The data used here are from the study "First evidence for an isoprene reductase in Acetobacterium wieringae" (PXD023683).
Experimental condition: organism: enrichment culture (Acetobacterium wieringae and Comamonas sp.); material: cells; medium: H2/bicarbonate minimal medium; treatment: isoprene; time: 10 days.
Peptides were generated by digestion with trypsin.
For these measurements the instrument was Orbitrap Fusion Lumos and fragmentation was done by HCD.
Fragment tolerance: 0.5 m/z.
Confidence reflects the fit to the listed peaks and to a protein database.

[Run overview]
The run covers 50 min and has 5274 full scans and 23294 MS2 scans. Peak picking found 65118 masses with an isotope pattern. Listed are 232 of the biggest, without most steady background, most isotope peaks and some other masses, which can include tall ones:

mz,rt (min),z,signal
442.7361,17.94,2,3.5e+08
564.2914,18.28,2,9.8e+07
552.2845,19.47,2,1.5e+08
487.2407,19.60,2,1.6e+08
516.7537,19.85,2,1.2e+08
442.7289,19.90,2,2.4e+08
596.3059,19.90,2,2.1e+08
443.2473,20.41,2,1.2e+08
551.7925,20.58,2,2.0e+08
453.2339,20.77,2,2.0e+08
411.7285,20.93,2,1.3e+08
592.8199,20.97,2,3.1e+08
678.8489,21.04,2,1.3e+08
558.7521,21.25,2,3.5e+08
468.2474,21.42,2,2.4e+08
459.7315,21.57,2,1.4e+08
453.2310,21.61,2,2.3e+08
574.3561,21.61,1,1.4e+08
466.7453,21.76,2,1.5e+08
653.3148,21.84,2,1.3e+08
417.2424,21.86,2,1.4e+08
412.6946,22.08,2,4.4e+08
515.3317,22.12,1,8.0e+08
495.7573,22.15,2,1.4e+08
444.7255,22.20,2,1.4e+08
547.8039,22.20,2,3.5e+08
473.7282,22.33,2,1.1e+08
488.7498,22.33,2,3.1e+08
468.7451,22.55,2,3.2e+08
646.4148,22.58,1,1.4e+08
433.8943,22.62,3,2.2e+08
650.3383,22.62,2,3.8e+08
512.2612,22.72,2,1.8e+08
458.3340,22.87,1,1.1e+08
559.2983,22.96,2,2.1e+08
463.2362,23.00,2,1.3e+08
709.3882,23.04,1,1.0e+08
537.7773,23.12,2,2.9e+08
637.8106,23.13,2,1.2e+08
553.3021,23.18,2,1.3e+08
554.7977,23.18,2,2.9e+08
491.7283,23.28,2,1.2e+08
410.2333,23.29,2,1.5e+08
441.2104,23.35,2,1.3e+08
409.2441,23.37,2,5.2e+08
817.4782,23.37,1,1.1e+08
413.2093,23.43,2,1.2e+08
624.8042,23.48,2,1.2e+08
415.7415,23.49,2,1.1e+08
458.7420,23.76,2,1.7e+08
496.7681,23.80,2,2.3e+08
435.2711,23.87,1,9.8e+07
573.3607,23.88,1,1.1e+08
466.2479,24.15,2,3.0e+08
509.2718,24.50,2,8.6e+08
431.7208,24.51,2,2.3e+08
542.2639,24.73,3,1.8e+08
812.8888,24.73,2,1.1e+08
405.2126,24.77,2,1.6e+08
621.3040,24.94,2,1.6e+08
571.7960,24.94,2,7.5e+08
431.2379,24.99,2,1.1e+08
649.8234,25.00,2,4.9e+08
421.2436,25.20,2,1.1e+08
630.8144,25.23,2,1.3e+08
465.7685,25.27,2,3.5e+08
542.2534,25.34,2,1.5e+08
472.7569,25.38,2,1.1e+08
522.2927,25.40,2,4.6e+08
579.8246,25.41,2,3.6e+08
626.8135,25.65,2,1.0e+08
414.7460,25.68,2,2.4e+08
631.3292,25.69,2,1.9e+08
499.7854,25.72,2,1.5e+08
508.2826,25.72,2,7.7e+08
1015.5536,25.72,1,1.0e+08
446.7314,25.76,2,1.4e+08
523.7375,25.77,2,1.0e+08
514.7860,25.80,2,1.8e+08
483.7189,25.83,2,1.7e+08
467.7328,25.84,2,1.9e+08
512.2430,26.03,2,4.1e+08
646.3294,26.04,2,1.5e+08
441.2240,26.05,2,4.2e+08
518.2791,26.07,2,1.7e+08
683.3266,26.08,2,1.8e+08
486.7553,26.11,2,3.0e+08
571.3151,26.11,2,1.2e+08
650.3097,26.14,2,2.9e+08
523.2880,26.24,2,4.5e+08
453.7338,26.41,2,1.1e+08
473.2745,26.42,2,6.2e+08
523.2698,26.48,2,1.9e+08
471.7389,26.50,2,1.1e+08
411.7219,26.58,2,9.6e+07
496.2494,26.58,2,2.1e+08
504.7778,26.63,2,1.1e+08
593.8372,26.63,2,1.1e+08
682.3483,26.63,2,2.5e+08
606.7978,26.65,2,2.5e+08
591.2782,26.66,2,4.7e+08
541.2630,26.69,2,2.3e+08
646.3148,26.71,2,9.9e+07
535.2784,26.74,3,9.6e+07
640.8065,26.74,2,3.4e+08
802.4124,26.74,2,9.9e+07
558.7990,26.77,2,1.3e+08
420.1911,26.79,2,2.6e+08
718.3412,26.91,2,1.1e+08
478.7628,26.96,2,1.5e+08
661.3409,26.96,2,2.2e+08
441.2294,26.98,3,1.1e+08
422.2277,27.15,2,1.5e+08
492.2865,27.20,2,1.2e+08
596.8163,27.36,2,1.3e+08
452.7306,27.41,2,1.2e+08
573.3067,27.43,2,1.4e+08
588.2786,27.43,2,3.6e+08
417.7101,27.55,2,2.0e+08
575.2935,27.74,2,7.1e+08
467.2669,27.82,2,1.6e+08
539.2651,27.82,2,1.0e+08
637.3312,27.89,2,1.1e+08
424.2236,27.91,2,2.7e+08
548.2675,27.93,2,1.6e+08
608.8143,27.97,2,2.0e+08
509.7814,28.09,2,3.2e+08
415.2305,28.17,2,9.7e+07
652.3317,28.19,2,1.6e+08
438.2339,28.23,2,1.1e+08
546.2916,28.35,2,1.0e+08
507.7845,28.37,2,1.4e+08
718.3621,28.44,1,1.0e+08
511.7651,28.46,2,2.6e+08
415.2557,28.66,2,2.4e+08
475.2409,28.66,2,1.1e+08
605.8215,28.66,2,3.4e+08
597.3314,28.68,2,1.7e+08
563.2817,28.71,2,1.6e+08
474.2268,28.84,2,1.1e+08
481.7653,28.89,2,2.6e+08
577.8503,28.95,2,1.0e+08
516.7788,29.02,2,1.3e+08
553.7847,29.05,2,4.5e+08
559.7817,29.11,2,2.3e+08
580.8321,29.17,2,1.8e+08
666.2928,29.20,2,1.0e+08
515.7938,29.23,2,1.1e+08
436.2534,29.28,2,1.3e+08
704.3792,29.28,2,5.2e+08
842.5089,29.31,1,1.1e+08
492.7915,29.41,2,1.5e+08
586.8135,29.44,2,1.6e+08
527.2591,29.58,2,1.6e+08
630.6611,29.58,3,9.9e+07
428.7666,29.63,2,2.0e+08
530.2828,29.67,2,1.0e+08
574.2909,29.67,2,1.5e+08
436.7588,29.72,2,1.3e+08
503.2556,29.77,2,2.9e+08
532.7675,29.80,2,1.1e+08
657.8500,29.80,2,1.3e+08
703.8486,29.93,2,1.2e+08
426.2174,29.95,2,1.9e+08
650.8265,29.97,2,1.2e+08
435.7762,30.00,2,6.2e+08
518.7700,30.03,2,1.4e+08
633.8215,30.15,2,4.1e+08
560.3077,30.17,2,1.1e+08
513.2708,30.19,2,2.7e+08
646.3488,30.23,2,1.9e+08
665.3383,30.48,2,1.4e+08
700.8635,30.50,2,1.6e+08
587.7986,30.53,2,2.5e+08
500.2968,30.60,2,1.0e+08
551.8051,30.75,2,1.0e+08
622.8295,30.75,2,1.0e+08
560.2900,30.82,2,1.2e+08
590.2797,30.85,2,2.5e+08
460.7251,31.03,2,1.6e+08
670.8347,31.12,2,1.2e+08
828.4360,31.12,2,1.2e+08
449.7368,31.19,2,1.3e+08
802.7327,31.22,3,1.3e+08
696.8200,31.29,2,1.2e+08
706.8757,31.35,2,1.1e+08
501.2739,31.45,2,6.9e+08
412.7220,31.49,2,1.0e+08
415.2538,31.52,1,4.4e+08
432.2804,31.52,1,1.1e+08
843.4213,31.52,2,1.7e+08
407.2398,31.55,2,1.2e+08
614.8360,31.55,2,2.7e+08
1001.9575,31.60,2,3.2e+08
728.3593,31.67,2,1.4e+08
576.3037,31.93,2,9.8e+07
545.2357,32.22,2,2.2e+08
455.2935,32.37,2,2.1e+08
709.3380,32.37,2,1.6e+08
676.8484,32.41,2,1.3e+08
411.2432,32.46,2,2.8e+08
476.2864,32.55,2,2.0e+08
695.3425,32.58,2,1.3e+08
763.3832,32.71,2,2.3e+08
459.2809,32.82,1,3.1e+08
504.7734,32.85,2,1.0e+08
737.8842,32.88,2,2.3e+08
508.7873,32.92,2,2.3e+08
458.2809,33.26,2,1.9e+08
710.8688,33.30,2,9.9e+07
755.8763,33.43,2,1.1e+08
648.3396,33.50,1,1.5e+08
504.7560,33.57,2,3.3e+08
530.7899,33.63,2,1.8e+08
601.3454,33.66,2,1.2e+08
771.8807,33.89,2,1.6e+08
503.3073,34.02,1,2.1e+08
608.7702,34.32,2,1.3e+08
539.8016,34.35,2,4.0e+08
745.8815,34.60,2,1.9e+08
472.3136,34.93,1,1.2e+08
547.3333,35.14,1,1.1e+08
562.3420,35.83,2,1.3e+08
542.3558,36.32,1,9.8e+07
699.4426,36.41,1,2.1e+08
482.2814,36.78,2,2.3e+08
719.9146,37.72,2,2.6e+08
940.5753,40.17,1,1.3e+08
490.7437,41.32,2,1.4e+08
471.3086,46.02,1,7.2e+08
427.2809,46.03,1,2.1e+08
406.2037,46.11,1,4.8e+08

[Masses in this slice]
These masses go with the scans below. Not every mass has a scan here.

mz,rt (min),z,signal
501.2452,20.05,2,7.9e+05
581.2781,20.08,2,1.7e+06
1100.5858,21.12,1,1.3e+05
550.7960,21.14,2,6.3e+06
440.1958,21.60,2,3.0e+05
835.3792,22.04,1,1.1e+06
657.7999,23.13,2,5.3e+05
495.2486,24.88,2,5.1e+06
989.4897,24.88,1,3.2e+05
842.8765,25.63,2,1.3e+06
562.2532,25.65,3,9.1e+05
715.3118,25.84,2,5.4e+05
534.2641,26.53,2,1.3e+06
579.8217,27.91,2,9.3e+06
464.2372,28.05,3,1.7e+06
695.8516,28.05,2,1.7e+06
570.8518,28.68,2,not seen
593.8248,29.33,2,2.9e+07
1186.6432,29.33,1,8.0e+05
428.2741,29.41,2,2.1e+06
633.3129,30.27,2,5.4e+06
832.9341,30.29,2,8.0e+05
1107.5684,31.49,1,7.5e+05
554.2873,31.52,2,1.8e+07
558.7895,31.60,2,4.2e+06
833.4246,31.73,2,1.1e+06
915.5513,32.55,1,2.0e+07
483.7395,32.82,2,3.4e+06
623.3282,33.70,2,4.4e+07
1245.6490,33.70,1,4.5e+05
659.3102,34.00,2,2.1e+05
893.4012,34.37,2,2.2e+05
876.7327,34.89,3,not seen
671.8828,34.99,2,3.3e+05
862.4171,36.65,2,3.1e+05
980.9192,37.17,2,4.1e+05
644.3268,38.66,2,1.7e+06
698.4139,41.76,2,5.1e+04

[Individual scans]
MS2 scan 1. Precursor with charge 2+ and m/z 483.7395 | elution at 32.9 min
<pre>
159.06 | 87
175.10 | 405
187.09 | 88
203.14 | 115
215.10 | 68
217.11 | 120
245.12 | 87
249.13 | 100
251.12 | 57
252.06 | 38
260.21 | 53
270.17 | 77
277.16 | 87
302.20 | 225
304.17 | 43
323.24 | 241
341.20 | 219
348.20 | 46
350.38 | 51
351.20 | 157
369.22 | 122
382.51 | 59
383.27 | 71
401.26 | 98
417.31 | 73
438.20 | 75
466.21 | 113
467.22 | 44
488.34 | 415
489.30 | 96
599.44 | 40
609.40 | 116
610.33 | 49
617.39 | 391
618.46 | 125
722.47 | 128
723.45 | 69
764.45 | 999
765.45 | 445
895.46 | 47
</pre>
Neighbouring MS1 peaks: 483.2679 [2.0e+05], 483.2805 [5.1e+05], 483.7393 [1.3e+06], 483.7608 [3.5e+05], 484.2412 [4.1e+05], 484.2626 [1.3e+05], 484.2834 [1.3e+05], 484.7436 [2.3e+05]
Matches:
  AMFEALER - 99%
Peak identities:
- 175.10: a2 or y1
- 203.14: b2
- 304.17: y2
- 350.38: b3
- 417.31: y3
- 488.34: y4
- 489.30: y4+i
- 599.44: y5-H2O
- 617.39: y5
- 618.46: y5+i
- 764.45: y6
- 765.45: y6+i
- 895.46: y7

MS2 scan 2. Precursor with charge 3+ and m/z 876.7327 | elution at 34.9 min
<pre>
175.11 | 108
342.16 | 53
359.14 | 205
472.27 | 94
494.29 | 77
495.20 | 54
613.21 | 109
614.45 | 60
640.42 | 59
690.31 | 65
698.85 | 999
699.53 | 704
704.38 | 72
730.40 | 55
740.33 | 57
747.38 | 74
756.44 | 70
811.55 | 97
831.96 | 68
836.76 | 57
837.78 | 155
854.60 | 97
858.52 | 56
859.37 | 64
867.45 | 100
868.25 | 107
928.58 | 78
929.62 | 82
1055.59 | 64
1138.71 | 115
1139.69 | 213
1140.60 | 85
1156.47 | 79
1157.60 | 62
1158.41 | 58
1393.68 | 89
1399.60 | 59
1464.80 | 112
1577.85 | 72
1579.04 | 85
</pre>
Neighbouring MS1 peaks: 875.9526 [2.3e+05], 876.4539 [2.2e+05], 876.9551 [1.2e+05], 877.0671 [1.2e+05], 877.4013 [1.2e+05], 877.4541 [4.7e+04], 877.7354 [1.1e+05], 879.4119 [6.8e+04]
Matches:
  TQEIINQASSSANQTEDAMDAFTR - 90%
Peak identities:
- 175.11: y1
- 342.16: b3-NH3
- 359.14: b3
- 472.27: b4
- 494.29: y4
- 699.53: b6 or y12²⁺
- 740.33: y6
- 811.55: y7
- 1156.47: y10
- 1157.60: y10+i

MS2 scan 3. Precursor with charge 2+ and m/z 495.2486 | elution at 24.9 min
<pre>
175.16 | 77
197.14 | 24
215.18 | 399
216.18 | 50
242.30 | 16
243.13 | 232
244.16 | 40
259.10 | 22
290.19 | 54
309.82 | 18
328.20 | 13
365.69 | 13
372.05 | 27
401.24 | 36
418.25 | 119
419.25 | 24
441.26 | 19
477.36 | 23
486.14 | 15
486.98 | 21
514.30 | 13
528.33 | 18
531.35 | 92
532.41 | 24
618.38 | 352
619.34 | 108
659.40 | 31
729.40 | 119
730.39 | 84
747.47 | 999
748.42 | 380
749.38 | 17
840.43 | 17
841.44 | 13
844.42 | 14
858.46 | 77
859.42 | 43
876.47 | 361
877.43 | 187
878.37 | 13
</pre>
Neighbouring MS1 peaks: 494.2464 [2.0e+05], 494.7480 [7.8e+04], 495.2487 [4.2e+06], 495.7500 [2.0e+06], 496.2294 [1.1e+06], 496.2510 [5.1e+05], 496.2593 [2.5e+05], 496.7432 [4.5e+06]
Matches:
  LEESLQDR - 99%
Peak identities:
- 175.16: y1
- 215.18: a2
- 243.13: b2
- 290.19: y2
- 401.24: y3-NH3
- 418.25: y3
- 419.25: y3+i
- 441.26: b4-H2O
- 531.35: y4
- 532.41: y4+i
- 618.38: y5
- 619.34: y5+i
- 729.40: y6-H2O
- 747.47: y6
- 748.42: y6+i
- 858.46: y7-H2O
- 876.47: y7
- 877.43: y7+i

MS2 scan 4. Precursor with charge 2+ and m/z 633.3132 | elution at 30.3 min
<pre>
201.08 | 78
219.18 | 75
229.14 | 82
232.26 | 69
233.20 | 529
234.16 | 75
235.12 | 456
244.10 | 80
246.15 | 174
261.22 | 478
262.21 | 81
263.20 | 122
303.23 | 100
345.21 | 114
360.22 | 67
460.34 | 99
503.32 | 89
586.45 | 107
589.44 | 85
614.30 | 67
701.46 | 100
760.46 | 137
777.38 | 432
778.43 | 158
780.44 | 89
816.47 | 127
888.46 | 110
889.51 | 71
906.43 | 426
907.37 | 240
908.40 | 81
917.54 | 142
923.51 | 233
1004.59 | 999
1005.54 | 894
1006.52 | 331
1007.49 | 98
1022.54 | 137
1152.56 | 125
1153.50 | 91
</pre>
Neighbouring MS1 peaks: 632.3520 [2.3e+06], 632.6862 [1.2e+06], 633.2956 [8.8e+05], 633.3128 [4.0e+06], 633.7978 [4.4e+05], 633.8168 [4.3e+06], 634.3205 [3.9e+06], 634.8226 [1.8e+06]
Matches:
  IFVEGMENAQK - 99%
Peak identities:
- 233.20: a2
- 244.10: b2-NH3
- 261.22: b2
- 360.22: b3
- 460.34: y4
- 503.32: y9²⁺
- 589.44: y5
- 760.46: y7-NH3
- 777.38: y7
- 778.43: y7+i
- 888.46: y8-H2O
- 906.43: y8
- 907.37: y8+i
- 1005.54: y9
- 1006.52: y9+i
- 1152.56: y10
- 1153.50: y10+i

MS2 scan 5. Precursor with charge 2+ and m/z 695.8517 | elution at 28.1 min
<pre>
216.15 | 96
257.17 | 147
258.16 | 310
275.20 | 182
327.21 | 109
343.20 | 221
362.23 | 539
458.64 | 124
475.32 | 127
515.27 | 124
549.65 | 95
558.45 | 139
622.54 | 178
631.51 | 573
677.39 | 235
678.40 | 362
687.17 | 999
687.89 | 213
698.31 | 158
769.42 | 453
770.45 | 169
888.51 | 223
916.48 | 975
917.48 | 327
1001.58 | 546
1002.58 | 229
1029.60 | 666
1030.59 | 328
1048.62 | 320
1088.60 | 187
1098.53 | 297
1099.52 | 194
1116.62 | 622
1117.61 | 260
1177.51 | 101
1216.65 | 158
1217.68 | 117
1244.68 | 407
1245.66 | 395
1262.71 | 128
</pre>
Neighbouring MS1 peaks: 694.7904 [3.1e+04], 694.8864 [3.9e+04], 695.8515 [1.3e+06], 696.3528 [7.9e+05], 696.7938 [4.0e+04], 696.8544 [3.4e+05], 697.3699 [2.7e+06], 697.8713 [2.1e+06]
Matches:
  EGRPEEAFLSQK - 99%
Peak identities:
- 257.17: y2-H2O
- 258.16: y2-NH3
- 275.20: y2
- 343.20: b3
- 362.23: y3
- 475.32: y4
- 515.27: b9²⁺
- 622.54: y5 or y11-H2O²⁺
- 631.51: y11²⁺
- 687.17: p-H2O²⁺
- 698.31: b6
- 769.42: b7
- 770.45: b7+i
- 888.51: a8
- 916.48: b8
- 917.48: b8+i
- 1029.60: b9
- 1030.59: b9+i
- 1048.62: y9
- 1088.60: a10
- 1098.53: b10-H2O
- 1099.52: b10-H2O+i
- 1116.62: b10
- 1117.61: b10+i
- 1216.65: a11
- 1244.68: b11
- 1245.66: b11+i

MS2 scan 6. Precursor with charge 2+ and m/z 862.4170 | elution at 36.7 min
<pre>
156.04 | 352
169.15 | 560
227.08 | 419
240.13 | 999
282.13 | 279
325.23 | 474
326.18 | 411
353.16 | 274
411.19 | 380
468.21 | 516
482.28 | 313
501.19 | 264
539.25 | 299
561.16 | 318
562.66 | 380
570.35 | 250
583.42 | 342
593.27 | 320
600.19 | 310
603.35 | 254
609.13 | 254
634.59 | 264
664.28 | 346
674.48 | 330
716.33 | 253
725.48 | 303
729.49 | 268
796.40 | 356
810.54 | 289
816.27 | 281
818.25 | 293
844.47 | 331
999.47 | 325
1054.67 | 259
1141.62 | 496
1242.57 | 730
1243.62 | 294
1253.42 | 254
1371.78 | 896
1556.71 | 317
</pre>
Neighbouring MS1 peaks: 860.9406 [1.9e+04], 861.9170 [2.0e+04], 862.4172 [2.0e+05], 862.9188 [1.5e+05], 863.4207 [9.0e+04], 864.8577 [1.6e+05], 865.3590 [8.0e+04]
Matches:
  APAIETSEEAWAAAVAH - 99%
Peak identities:
- 156.04: y1
- 169.15: b2
- 227.08: y2
- 240.13: b3
- 325.23: a4
- 353.16: b4
- 468.21: y5
- 482.28: b5
- 539.25: y6
- 583.42: b6
- 725.48: y7
- 796.40: y8
- 999.47: b10
- 1054.67: y10
- 1141.62: y11
- 1242.57: y12
- 1243.62: y12+i
- 1371.78: y13

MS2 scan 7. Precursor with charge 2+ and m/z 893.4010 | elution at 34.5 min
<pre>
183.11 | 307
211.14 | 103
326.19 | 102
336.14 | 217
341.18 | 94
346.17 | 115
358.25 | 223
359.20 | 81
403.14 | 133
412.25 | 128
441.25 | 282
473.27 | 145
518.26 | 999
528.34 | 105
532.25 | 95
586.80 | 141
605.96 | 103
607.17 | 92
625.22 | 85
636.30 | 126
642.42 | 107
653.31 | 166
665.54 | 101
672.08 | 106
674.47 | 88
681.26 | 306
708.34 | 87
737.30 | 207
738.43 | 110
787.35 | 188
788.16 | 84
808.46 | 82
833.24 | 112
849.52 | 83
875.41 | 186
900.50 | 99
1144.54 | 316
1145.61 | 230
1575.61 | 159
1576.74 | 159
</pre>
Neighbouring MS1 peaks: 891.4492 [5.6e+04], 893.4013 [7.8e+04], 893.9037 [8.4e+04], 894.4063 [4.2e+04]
Matches:
  PIDDSNPFYTYDPNK - 99%
Peak identities:
- 183.11: a2
- 211.14: b2
- 326.19: b3
- 341.18: y3-NH3
- 358.25: y3
- 441.25: b4
- 473.27: y4
- 528.34: b5
- 625.22: b6-NH3
- 636.30: y5
- 642.42: b6
- 737.30: y6
- 738.43: y6+i
- 900.50: y7
- 1144.54: y9
- 1145.61: y9+i
- 1575.61: y13
- 1576.74: y13+i

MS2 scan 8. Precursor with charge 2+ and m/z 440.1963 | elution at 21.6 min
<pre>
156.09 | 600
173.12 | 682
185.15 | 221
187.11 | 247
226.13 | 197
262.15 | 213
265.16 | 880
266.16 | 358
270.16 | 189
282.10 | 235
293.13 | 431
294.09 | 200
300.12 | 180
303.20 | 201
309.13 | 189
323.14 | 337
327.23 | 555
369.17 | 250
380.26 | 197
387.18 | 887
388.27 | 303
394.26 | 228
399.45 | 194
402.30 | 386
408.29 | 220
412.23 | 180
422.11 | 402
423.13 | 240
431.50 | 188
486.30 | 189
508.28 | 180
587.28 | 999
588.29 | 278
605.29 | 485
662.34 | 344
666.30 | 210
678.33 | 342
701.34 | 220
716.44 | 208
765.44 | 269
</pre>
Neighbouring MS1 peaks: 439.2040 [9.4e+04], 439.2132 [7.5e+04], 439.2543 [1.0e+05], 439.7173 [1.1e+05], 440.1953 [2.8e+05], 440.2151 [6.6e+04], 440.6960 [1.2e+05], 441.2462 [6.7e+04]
Matches:
  YETVSGSH - 95%
Peak identities:
- 156.09: y1
- 226.13: y2-NH3
- 265.16: a2
- 282.10: y3-H2O
- 293.13: b2
- 300.12: y3
- 369.17: y4-H2O
- 387.18: y4
- 388.27: y4+i
- 394.26: b3
- 431.50: p-H2O²⁺
- 486.30: y5
- 587.28: y6
- 588.29: y6+i
- 716.44: y7

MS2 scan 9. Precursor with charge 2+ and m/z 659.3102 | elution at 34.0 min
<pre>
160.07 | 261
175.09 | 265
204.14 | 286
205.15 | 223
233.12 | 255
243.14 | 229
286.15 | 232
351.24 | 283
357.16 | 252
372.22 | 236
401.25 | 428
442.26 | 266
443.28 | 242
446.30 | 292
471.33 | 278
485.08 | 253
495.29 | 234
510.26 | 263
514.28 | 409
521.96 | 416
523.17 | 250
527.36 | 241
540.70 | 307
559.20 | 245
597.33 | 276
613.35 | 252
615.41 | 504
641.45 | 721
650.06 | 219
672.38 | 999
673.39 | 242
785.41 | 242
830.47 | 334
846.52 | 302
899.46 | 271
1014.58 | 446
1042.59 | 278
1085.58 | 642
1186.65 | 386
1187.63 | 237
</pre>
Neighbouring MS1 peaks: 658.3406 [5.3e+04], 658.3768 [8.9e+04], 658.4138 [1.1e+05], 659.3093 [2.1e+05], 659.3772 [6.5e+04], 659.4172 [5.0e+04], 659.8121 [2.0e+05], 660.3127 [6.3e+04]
Matches:
  MTADNLGTYFGK - 99%
Peak identities:
- 204.14: y2
- 233.12: b2
- 286.15: b3-H2O
- 351.24: y3
- 401.25: b4-H2O
- 514.28: y4
- 597.33: y5-H2O
- 615.41: y5
- 672.38: y6
- 673.39: y6+i
- 785.41: y7
- 899.46: y8
- 1014.58: y9
- 1085.58: y10
- 1186.65: y11
- 1187.63: y11+i

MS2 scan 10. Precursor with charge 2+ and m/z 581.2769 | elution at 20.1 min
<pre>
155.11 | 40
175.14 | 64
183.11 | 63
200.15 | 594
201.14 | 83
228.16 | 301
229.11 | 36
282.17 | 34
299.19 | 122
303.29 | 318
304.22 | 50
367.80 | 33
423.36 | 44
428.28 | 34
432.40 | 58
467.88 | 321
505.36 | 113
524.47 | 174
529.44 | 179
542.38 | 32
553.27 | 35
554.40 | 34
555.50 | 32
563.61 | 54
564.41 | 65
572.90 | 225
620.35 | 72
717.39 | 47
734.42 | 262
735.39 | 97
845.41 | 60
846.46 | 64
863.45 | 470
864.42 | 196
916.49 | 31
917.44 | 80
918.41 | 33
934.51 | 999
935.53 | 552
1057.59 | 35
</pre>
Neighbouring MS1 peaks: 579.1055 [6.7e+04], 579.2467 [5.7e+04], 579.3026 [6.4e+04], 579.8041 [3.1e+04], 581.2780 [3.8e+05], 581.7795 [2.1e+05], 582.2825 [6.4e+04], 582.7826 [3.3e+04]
Matches:
  NLAENDSDKR - 99%
Peak identities:
- 175.14: y1
- 200.15: a2
- 228.16: b2
- 282.17: b3-NH3
- 299.19: b3
- 303.29: y2
- 367.80: y6²⁺
- 423.36: y7-H2O²⁺
- 428.28: b4
- 432.40: y7²⁺
- 467.88: y8²⁺
- 505.36: y4
- 524.47: y9²⁺
- 542.38: b5
- 620.35: y5
- 717.39: y6-NH3
- 734.42: y6
- 735.39: y6+i
- 845.41: y7-H2O
- 846.46: y7-NH3
- 863.45: y7
- 864.42: y7+i
- 916.49: y8-H2O
- 917.44: y8-NH3
- 918.41: y8-NH3+i
- 934.51: y8
- 935.53: y8+i

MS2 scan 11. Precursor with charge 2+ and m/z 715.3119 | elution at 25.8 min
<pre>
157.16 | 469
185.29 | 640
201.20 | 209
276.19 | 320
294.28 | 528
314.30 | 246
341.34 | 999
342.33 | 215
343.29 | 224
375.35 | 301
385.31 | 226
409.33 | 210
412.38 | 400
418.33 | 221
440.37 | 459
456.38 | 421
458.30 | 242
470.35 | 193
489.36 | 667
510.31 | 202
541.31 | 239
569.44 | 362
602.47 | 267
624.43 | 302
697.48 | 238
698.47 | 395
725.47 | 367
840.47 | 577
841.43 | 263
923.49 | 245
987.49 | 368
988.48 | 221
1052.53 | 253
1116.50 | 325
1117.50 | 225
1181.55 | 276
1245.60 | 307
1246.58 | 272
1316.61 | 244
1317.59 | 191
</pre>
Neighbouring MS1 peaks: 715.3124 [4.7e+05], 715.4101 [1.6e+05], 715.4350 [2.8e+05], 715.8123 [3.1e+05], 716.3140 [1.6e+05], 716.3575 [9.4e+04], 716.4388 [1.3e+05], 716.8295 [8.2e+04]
Matches:
  IAEEM(ox)DTNTDFK - 99%
Peak identities:
- 157.16: a2
- 185.29: b2
- 276.19: y2-H2O
- 294.28: y2
- 314.30: b3
- 409.33: y3
- 510.31: y4
- 624.43: y5
- 725.47: y6
- 840.47: y7
- 841.43: y7+i
- 987.49: y8
- 988.48: y8+i
- 1116.50: y9
- 1117.50: y9+i
- 1245.60: y10
- 1246.58: y10+i
- 1316.61: y11
- 1317.59: y11+i

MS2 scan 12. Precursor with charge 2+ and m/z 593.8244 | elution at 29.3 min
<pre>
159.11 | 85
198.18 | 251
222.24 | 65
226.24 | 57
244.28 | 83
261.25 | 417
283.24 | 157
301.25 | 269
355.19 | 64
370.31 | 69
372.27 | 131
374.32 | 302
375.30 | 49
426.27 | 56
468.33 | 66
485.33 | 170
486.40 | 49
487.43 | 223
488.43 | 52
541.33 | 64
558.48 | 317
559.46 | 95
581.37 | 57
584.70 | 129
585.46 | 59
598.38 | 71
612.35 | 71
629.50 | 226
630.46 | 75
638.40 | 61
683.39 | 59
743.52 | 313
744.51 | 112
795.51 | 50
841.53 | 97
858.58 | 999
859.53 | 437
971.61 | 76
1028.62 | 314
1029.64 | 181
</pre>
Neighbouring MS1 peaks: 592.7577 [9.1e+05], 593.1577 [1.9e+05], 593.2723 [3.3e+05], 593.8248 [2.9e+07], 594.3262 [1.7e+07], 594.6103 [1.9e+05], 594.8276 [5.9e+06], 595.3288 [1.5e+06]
Matches:
  GTGIDNAALINK - 99%
Peak identities:
- 159.11: b2
- 198.18: b3-H2O
- 244.28: y2-NH3
- 261.25: y2
- 301.25: a4
- 372.27: y7²⁺
- 374.32: y3
- 375.30: y3+i
- 426.27: b5-H2O
- 487.43: y4
- 488.43: y4+i
- 558.48: y5
- 559.46: y5+i
- 584.70: p-H2O²⁺
- 612.35: b7-NH3
- 629.50: y6
- 630.46: y6+i
- 683.39: b8-NH3
- 743.52: y7
- 744.51: y7+i
- 795.51: b9-H2O
- 841.53: y8-NH3
- 858.58: y8
- 859.53: y8+i
- 971.61: y9
- 1028.62: y10
- 1029.64: y10+i

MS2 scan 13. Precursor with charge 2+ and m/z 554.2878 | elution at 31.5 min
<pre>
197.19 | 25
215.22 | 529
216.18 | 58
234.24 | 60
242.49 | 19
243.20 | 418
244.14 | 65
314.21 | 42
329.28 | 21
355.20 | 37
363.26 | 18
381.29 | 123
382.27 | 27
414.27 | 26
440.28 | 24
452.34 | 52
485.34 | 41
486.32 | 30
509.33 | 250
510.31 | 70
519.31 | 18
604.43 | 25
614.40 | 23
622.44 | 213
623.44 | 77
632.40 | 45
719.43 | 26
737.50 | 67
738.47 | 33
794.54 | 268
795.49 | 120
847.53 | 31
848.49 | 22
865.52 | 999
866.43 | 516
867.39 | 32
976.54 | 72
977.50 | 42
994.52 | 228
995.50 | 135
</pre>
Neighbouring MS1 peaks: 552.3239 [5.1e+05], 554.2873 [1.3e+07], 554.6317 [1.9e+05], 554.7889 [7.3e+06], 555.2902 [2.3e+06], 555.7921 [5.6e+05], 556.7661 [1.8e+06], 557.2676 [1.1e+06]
Matches:
  LEAGDIGAFSK - 99%
Peak identities:
- 215.22: a2
- 234.24: y2
- 243.20: b2
- 314.21: b3
- 363.26: y3-H2O
- 381.29: y3
- 382.27: y3+i
- 452.34: y4
- 486.32: b5
- 509.33: y5
- 510.31: y5+i
- 604.43: y6-H2O
- 622.44: y6
- 623.44: y6+i
- 719.43: y7-H2O
- 737.50: y7
- 738.47: y7+i
- 794.54: y8
- 795.49: y8+i
- 847.53: y9-H2O
- 865.52: y9
- 866.43: y9+i
- 976.54: y10-H2O
- 994.52: y10
- 995.50: y10+i

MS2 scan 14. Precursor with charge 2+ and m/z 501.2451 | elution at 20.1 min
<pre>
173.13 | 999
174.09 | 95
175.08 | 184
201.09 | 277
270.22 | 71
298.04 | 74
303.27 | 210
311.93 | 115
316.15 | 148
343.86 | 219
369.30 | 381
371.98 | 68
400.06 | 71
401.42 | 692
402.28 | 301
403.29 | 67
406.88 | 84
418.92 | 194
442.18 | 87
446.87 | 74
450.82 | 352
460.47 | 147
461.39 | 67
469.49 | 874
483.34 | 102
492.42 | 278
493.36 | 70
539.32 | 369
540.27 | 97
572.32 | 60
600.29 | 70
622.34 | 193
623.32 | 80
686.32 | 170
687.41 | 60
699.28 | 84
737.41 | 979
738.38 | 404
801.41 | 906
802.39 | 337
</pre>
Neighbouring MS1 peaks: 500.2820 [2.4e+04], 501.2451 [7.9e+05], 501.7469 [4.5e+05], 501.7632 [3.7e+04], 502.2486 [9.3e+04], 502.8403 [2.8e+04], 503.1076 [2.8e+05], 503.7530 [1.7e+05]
Matches:
  TVDM(ox)HVQR - 99%
Peak identities:
- 173.13: a2
- 175.08: y1
- 201.09: b2
- 270.22: y4²⁺
- 298.04: b3-H2O
- 303.27: y2
- 316.15: b3
- 343.86: y5²⁺
- 401.42: y6²⁺
- 402.28: y3
- 403.29: y3+i
- 450.82: y7²⁺
- 492.42: p-H2O²⁺
- 539.32: y4
- 540.27: y4+i
- 572.32: a5
- 600.29: b5
- 686.32: y5
- 687.41: y5+i
- 699.28: b6
- 801.41: y6
- 802.39: y6+i

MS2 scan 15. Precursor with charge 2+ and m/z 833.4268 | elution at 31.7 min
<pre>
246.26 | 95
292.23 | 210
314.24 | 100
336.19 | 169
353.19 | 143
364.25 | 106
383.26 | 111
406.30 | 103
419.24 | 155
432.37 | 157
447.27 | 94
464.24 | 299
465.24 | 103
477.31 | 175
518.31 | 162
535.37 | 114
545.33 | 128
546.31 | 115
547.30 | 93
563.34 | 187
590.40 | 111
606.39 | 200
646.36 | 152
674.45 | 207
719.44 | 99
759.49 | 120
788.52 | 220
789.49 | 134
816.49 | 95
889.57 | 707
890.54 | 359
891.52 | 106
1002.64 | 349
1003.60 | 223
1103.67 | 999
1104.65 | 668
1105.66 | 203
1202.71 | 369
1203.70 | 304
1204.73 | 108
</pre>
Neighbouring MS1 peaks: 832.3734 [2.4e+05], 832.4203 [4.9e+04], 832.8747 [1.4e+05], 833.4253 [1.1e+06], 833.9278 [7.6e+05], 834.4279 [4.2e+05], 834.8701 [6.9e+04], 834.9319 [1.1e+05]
Matches:
  N(deam)GYQVTITNGNASVVK - 90%
Peak identities:
- 246.26: y2
- 336.19: b3
- 432.37: y4
- 447.27: b4-NH3
- 464.24: b4
- 465.24: b4+i
- 535.37: a5
- 545.33: b5-H2O
- 563.34: b5
- 646.36: b6-H2O
- 674.45: y7
- 759.49: b7-H2O
- 788.52: y8
- 789.49: y8+i
- 889.57: y9
- 890.54: y9+i
- 1002.64: y10
- 1003.60: y10+i
- 1103.67: y11
- 1104.65: y11+i
- 1202.71: y12
- 1203.70: y12+i

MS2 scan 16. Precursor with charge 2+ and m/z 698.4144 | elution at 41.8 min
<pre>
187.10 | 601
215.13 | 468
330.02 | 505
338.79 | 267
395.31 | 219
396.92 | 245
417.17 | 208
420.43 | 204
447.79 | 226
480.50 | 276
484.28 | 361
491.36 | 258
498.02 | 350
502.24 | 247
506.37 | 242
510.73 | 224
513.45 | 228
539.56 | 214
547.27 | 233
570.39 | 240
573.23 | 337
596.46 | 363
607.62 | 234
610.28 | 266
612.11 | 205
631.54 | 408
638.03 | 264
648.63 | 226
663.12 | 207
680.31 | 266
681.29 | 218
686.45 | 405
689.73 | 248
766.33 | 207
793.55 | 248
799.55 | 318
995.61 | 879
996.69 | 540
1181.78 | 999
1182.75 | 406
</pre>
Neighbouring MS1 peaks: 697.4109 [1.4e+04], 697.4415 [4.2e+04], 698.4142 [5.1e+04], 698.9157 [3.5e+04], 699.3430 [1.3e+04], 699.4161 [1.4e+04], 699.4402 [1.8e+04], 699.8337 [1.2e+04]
Matches:
  TIDAPVILIIDGR - 99%
Peak identities:
- 187.10: a2
- 215.13: b2
- 330.02: b3
- 498.02: b5 or y9²⁺
- 573.23: y5
- 686.45: y6
- 689.73: p-H2O²⁺
- 799.55: y7
- 995.61: y9
- 996.69: y9+i
- 1181.78: y11
- 1182.75: y11+i

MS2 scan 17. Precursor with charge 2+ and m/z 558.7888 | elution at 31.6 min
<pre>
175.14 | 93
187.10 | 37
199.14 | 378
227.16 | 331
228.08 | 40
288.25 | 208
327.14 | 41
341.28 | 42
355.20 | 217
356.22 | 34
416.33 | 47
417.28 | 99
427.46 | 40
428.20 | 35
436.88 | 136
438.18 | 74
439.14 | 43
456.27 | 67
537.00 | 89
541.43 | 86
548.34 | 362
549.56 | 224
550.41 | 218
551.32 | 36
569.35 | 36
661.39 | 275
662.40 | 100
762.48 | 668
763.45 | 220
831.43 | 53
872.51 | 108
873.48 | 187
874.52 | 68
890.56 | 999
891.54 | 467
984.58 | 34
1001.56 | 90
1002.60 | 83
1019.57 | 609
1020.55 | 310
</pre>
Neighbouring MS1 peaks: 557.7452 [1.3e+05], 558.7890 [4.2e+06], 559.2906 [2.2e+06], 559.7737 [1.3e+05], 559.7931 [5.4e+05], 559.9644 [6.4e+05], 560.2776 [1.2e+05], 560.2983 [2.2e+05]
Matches:
  PEQTIMELR - 99%
Peak identities:
- 175.14: y1
- 199.14: a2
- 227.16: b2
- 288.25: y2
- 327.14: a3
- 355.20: b3
- 356.22: b3+i
- 417.28: y3
- 428.20: a4
- 436.88: y7-H2O²⁺
- 438.18: b4-H2O
- 456.27: b4
- 548.34: y4
- 569.35: b5
- 661.39: y5
- 662.40: y5+i
- 762.48: y6
- 763.45: y6+i
- 872.51: y7-H2O
- 873.48: y7-NH3
- 874.52: y7-NH3+i
- 890.56: y7
- 891.54: y7+i
- 1001.56: y8-H2O
- 1019.57: y8
- 1020.55: y8+i

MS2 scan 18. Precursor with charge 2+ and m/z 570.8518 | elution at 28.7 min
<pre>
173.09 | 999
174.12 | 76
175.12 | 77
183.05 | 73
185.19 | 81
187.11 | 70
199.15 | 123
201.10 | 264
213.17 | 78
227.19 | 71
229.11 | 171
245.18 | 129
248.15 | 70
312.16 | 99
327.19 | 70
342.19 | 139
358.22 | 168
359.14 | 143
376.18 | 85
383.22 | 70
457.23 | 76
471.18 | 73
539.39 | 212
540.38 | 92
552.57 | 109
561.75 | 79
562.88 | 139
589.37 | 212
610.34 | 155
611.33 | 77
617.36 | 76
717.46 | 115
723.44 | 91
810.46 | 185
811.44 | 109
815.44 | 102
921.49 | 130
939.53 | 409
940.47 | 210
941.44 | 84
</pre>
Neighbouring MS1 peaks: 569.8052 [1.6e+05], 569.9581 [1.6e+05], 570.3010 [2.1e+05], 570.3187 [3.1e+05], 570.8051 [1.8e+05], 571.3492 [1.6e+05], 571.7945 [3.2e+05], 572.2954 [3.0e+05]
Matches: no peptide assigned

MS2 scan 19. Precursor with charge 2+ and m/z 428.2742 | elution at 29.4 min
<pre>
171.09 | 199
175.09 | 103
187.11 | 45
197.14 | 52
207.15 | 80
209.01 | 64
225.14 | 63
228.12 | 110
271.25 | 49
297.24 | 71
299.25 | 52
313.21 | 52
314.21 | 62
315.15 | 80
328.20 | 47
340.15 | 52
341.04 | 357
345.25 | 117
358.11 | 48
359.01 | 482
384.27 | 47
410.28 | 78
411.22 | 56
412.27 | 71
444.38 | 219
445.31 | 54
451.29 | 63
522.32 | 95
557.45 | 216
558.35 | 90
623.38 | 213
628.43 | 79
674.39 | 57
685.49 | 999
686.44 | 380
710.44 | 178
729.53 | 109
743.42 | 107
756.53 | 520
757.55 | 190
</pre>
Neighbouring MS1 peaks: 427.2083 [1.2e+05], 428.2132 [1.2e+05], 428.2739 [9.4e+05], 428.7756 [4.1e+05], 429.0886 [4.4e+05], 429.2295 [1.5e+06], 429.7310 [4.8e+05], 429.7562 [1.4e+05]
Matches:
  VAGALVAVR - 99%
Peak identities:
- 171.09: b2
- 175.09: y1
- 228.12: b3
- 299.25: b4
- 328.20: y3-NH3
- 345.25: y3
- 384.27: a5
- 412.27: b5
- 444.38: y4
- 445.31: y4+i
- 557.45: y5
- 558.35: y5+i
- 628.43: y6
- 685.49: y7
- 686.44: y7+i
- 756.53: y8
- 757.55: y8+i

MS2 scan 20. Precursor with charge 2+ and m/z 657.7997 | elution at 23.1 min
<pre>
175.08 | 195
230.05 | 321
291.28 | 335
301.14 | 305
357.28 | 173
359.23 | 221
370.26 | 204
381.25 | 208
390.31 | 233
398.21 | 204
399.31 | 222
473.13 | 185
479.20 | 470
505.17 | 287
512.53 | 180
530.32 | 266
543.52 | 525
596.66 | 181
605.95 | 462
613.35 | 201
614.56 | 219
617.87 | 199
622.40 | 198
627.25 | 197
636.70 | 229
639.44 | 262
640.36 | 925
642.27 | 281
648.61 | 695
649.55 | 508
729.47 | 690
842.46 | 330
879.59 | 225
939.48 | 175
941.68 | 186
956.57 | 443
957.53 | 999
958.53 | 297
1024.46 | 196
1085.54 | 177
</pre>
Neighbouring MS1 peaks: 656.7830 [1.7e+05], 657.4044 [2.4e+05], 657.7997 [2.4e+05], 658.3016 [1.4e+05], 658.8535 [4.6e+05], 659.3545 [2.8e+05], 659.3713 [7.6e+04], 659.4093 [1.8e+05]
Matches:
  DNENLSHDVSGK - 99%
Peak identities:
- 230.05: b2
- 291.28: y3
- 359.23: b3
- 390.31: y4
- 473.13: b4
- 479.20: y9²⁺
- 543.52: y10²⁺
- 642.27: y6
- 648.61: p-H2O²⁺
- 729.47: y7
- 842.46: y8
- 939.48: y9-NH3
- 956.57: y9
- 1024.46: b9
- 1085.54: y10

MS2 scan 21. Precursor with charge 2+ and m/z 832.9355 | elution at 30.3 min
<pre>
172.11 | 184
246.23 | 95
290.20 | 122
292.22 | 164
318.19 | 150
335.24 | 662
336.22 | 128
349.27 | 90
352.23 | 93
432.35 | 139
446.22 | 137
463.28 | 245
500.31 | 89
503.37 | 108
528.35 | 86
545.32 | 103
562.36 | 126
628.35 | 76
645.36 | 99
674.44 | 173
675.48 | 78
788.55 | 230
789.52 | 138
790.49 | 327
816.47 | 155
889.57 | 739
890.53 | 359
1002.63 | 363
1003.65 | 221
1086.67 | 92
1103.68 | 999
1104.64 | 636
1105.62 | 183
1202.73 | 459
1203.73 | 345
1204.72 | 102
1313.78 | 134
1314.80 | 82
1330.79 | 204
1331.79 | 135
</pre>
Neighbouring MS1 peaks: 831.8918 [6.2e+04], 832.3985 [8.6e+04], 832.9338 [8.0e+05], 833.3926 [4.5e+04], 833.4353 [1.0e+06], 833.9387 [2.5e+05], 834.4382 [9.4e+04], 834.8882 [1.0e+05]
Relative to scan 15, the neutral mass is about 0.98 Da lighter. Shared peaks include that scan's y2, y4, y7, y8, y9, y10, y11 and y12.
Matches:
  NGYQVTITNGNASVVK - 99%
Peak identities:
- 172.11: b2
- 246.23: y2
- 318.19: b3-NH3
- 335.24: b3
- 432.35: y4
- 446.22: b4-NH3
- 463.28: b4
- 503.37: y5
- 545.32: b5-NH3
- 562.36: b5
- 645.36: b6-H2O
- 674.44: y7
- 675.48: y7+i
- 788.55: y8
- 789.52: y8+i
- 889.57: y9
- 890.53: y9+i
- 1002.63: y10
- 1003.65: y10+i
- 1086.67: y11-NH3
- 1103.68: y11
- 1104.64: y11+i
- 1202.73: y12
- 1203.73: y12+i
- 1313.78: y13-NH3
- 1314.80: y13-NH3+i
- 1330.79: y13
- 1331.79: y13+i

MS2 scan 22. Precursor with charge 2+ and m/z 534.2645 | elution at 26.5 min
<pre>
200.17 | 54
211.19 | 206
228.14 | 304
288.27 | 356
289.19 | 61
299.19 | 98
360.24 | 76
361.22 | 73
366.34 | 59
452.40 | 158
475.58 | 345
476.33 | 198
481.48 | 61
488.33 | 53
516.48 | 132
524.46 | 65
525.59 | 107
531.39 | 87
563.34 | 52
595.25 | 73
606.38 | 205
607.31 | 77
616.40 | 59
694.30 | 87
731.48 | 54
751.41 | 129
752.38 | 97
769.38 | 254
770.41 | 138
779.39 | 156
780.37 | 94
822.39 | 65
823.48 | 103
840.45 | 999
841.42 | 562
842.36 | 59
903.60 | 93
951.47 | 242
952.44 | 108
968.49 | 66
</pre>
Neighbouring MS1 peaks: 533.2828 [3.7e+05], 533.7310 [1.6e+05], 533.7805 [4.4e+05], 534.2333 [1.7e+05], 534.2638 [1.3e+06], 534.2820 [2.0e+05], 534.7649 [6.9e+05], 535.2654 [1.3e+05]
Matches:
  VQAYMDNVK - 98%
Peak identities:
- 200.17: a2
- 211.19: b2-NH3
- 228.14: b2
- 299.19: b3
- 360.24: y3
- 525.59: p-H2O²⁺
- 606.38: y5
- 607.31: y5+i
- 751.41: y6-H2O
- 769.38: y6
- 770.41: y6+i
- 823.48: y7-NH3
- 840.45: y7
- 841.42: y7+i
- 951.47: y8-NH3
- 952.44: y8-NH3+i
- 968.49: y8

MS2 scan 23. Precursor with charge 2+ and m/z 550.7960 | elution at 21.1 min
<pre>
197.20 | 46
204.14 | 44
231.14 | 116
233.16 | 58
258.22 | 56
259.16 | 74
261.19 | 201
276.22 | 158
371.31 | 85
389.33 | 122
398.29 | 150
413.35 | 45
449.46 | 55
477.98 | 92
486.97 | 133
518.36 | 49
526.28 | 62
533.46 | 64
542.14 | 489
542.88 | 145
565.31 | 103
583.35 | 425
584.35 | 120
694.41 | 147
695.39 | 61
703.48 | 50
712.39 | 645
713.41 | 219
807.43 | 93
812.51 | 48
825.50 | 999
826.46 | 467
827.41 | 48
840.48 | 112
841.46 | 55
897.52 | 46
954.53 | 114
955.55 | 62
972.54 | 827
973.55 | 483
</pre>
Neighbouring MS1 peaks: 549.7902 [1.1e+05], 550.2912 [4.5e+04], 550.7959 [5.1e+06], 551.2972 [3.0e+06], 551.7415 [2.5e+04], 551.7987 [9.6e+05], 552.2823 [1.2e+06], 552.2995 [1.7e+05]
Matches:
  KFIEGGAHGGK - 99%
Peak identities:
- 204.14: y2
- 258.22: b2-H2O
- 259.16: b2-NH3
- 261.19: y3
- 276.22: b2
- 371.31: b3-H2O
- 389.33: b3
- 398.29: y4
- 413.35: y9²⁺
- 449.46: b9²⁺
- 477.98: b10²⁺ or y10-H2O²⁺
- 486.97: y10²⁺
- 518.36: b4
- 526.28: y6
- 542.14: p-H2O²⁺
- 565.31: y7-H2O
- 583.35: y7
- 584.35: y7+i
- 694.41: y8-H2O
- 703.48: b7
- 712.39: y8
- 713.41: y8+i
- 807.43: y9-H2O
- 812.51: a8
- 825.50: y9
- 826.46: y9+i
- 840.48: b8
- 841.46: b8+i
- 897.52: b9
- 954.53: b10
- 972.54: y10
- 973.55: y10+i

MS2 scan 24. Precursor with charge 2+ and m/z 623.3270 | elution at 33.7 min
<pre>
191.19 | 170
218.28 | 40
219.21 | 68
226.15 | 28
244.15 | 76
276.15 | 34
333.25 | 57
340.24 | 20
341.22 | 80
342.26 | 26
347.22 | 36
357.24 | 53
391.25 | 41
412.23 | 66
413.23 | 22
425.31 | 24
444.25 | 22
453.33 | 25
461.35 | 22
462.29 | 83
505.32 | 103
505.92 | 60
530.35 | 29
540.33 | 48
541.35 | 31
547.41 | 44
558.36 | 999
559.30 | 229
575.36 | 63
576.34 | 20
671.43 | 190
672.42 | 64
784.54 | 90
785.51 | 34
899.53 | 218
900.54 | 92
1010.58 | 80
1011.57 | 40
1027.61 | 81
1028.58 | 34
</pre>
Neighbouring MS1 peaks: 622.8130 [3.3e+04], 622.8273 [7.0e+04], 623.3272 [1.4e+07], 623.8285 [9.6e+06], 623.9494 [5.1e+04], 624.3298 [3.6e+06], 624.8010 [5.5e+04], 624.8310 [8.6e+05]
Matches:
  AFQDLIPQDAK - 99%
Peak identities:
- 191.19: a2
- 218.28: y2
- 219.21: b2
- 333.25: y3
- 347.22: b3
- 461.35: y4
- 462.29: b4
- 505.32: y9-H2O²⁺
- 540.33: y5-H2O
- 547.41: a5
- 558.36: y5
- 559.30: y5+i
- 575.36: b5
- 576.34: b5+i
- 671.43: y6
- 672.42: y6+i
- 784.54: y7
- 785.51: b7
- 899.53: y8
- 900.54: y8+i
- 1010.58: b9-H2O or y9-NH3
- 1027.61: y9
- 1028.58: b9

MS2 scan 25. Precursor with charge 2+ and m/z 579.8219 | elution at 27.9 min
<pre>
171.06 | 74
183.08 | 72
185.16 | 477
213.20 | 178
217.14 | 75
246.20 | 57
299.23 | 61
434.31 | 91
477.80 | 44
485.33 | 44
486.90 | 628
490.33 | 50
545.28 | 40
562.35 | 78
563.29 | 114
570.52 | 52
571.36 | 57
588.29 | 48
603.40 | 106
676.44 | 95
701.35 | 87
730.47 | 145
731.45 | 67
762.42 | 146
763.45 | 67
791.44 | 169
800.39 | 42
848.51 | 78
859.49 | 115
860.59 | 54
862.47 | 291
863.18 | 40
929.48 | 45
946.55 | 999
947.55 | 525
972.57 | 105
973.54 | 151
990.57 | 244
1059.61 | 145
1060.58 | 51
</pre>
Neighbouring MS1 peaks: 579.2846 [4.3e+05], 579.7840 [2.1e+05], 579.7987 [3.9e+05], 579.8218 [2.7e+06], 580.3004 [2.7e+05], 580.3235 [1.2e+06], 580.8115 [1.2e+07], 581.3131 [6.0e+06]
Matches:
  VLSENEQLVK - 98%
Peak identities:
- 185.16: a2
- 213.20: b2
- 246.20: y2
- 730.47: y6
- 731.45: y6+i
- 800.39: b7
- 859.49: y7
- 860.59: y7+i
- 929.48: y8-NH3
- 946.55: y8
- 947.55: y8+i
- 1059.61: y9
- 1060.58: y9+i

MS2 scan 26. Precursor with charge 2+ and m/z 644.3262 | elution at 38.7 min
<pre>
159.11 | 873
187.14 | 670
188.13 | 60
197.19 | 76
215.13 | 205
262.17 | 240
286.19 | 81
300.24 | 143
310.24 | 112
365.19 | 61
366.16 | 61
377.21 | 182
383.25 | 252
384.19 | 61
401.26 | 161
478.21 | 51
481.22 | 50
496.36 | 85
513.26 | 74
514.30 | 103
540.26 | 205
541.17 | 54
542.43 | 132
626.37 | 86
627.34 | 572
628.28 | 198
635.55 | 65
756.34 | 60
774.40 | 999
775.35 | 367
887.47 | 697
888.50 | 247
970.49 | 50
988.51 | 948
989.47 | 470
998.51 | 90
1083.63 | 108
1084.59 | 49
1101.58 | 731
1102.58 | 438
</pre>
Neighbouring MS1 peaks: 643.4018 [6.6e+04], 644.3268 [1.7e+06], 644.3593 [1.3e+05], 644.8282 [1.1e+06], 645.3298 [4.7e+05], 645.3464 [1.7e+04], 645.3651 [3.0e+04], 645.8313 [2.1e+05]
Matches:
  SVLTLFSYDDK - 99%
Peak identities:
- 159.11: a2
- 187.14: b2
- 262.17: y2
- 300.24: b3
- 377.21: y3
- 383.25: b4-H2O
- 384.19: b4-H2O+i
- 401.26: b4
- 496.36: b5-H2O
- 514.30: b5
- 540.26: y4
- 541.17: y4+i
- 542.43: y9-H2O²⁺
- 627.34: y5
- 628.28: y5+i
- 635.55: p-H2O²⁺
- 756.34: y6-H2O
- 774.40: y6
- 775.35: y6+i
- 887.47: y7
- 888.50: y7+i
- 970.49: y8-H2O
- 988.51: y8
- 989.47: y8+i
- 998.51: a9
- 1083.63: y9-H2O
- 1101.58: y9
- 1102.58: y9+i

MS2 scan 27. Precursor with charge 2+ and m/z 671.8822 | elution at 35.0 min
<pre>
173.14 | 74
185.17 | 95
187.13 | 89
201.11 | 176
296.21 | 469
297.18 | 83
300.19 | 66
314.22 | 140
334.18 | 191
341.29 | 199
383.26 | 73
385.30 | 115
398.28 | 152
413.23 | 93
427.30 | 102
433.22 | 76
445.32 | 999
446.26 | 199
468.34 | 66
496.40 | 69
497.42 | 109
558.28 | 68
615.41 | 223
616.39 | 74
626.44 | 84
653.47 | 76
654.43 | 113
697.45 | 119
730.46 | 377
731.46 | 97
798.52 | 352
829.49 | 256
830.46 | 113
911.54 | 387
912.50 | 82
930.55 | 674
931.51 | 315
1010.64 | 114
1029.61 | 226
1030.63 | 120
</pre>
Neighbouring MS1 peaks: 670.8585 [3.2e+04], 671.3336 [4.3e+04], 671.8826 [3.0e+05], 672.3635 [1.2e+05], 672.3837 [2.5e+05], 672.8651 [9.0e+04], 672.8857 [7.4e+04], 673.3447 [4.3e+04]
Matches:
  LSLVTVDGIPSGGK - 99%
Peak identities:
- 173.14: a2
- 187.13: y2-NH3
- 201.11: b2
- 296.21: b3-H2O
- 314.22: b3
- 385.30: a4
- 413.23: b4
- 427.30: y5-H2O
- 445.32: y5
- 446.26: y5+i
- 496.40: b5-H2O
- 558.28: y6
- 615.41: y7
- 616.39: y7+i
- 730.46: y8
- 731.46: y8+i
- 829.49: y9
- 830.46: y9+i
- 930.55: y10
- 931.51: y10+i
- 1029.61: y11
- 1030.63: y11+i

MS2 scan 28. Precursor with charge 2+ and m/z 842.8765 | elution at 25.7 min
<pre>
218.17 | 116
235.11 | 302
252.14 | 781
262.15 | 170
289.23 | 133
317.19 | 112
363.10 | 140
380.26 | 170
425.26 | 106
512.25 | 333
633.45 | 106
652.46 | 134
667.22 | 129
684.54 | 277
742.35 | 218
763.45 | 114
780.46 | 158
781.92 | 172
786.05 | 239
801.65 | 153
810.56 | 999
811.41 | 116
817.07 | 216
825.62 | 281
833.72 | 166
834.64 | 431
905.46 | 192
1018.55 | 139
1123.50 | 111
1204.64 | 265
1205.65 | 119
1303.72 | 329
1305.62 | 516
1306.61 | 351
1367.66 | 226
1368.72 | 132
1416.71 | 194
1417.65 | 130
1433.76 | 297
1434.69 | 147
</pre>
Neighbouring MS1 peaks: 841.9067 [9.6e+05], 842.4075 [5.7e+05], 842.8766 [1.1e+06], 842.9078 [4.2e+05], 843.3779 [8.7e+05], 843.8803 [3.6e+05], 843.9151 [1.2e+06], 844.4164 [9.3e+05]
Matches:
  NHQTGEIYTESYDK - 99%
Peak identities:
- 235.11: b2-NH3
- 252.14: b2
- 262.15: y2
- 363.10: b3-NH3
- 380.26: b3
- 425.26: y3
- 512.25: y4
- 667.22: b6
- 742.35: y6
- 763.45: b7-NH3
- 780.46: b7
- 786.05: y13²⁺
- 833.72: p-H2O²⁺
- 905.46: y7
- 1018.55: y8
- 1204.64: y10
- 1205.65: y10+i
- 1305.62: y11
- 1306.61: y11+i
- 1416.71: y12-NH3
- 1417.65: y12-NH3+i
- 1433.76: y12
- 1434.69: y12+i

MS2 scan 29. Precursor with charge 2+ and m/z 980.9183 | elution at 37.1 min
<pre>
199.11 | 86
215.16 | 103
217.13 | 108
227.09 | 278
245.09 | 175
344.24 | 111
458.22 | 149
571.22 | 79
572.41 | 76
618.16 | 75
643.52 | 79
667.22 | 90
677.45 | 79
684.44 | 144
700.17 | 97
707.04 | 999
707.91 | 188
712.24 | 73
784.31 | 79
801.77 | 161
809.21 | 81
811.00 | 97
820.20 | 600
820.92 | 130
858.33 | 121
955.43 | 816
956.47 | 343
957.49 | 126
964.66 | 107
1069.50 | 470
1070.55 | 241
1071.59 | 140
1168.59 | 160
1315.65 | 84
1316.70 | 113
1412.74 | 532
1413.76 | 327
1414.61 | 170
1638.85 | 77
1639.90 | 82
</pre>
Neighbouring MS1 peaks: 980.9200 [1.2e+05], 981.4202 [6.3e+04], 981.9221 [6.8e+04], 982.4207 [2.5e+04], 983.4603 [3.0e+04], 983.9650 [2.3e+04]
Matches: unknown

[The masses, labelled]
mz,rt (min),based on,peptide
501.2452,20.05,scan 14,TVDM(ox)HVQR
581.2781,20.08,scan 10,NLAENDSDKR
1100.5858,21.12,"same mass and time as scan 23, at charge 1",KFIEGGAHGGK
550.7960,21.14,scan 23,KFIEGGAHGGK
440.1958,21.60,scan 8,YETVSGSH
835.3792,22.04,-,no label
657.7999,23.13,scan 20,DNENLSHDVSGK
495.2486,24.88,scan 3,LEESLQDR
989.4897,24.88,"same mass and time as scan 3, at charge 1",LEESLQDR
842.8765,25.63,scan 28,NHQTGEIYTESYDK
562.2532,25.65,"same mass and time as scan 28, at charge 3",NHQTGEIYTESYDK
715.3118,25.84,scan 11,IAEEM(ox)DTNTDFK
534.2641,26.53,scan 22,VQAYMDNVK
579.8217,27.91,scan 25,VLSENEQLVK
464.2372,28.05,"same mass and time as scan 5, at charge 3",EGRPEEAFLSQK
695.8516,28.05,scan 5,EGRPEEAFLSQK
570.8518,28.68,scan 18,no label
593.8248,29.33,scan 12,GTGIDNAALINK
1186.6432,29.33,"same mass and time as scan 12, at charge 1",GTGIDNAALINK
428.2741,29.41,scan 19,VAGALVAVR
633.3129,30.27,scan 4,IFVEGMENAQK
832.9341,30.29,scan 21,NGYQVTITNGNASVVK
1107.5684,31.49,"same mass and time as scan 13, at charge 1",LEAGDIGAFSK
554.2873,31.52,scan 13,LEAGDIGAFSK
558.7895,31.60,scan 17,PEQTIMELR
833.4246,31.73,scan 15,N(deam)GYQVTITNGNASVVK
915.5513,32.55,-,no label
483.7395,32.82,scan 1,AMFEALER
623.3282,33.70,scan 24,AFQDLIPQDAK
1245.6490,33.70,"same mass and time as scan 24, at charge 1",AFQDLIPQDAK
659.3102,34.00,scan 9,MTADNLGTYFGK
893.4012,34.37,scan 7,PIDDSNPFYTYDPNK
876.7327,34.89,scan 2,TQEIINQASSSANQTEDAMDAFTR
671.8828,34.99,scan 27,LSLVTVDGIPSGGK
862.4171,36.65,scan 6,APAIETSEEAWAAAVAH
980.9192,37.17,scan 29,no label
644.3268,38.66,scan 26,SVLTLFSYDDK
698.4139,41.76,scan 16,TIDAPVILIIDGR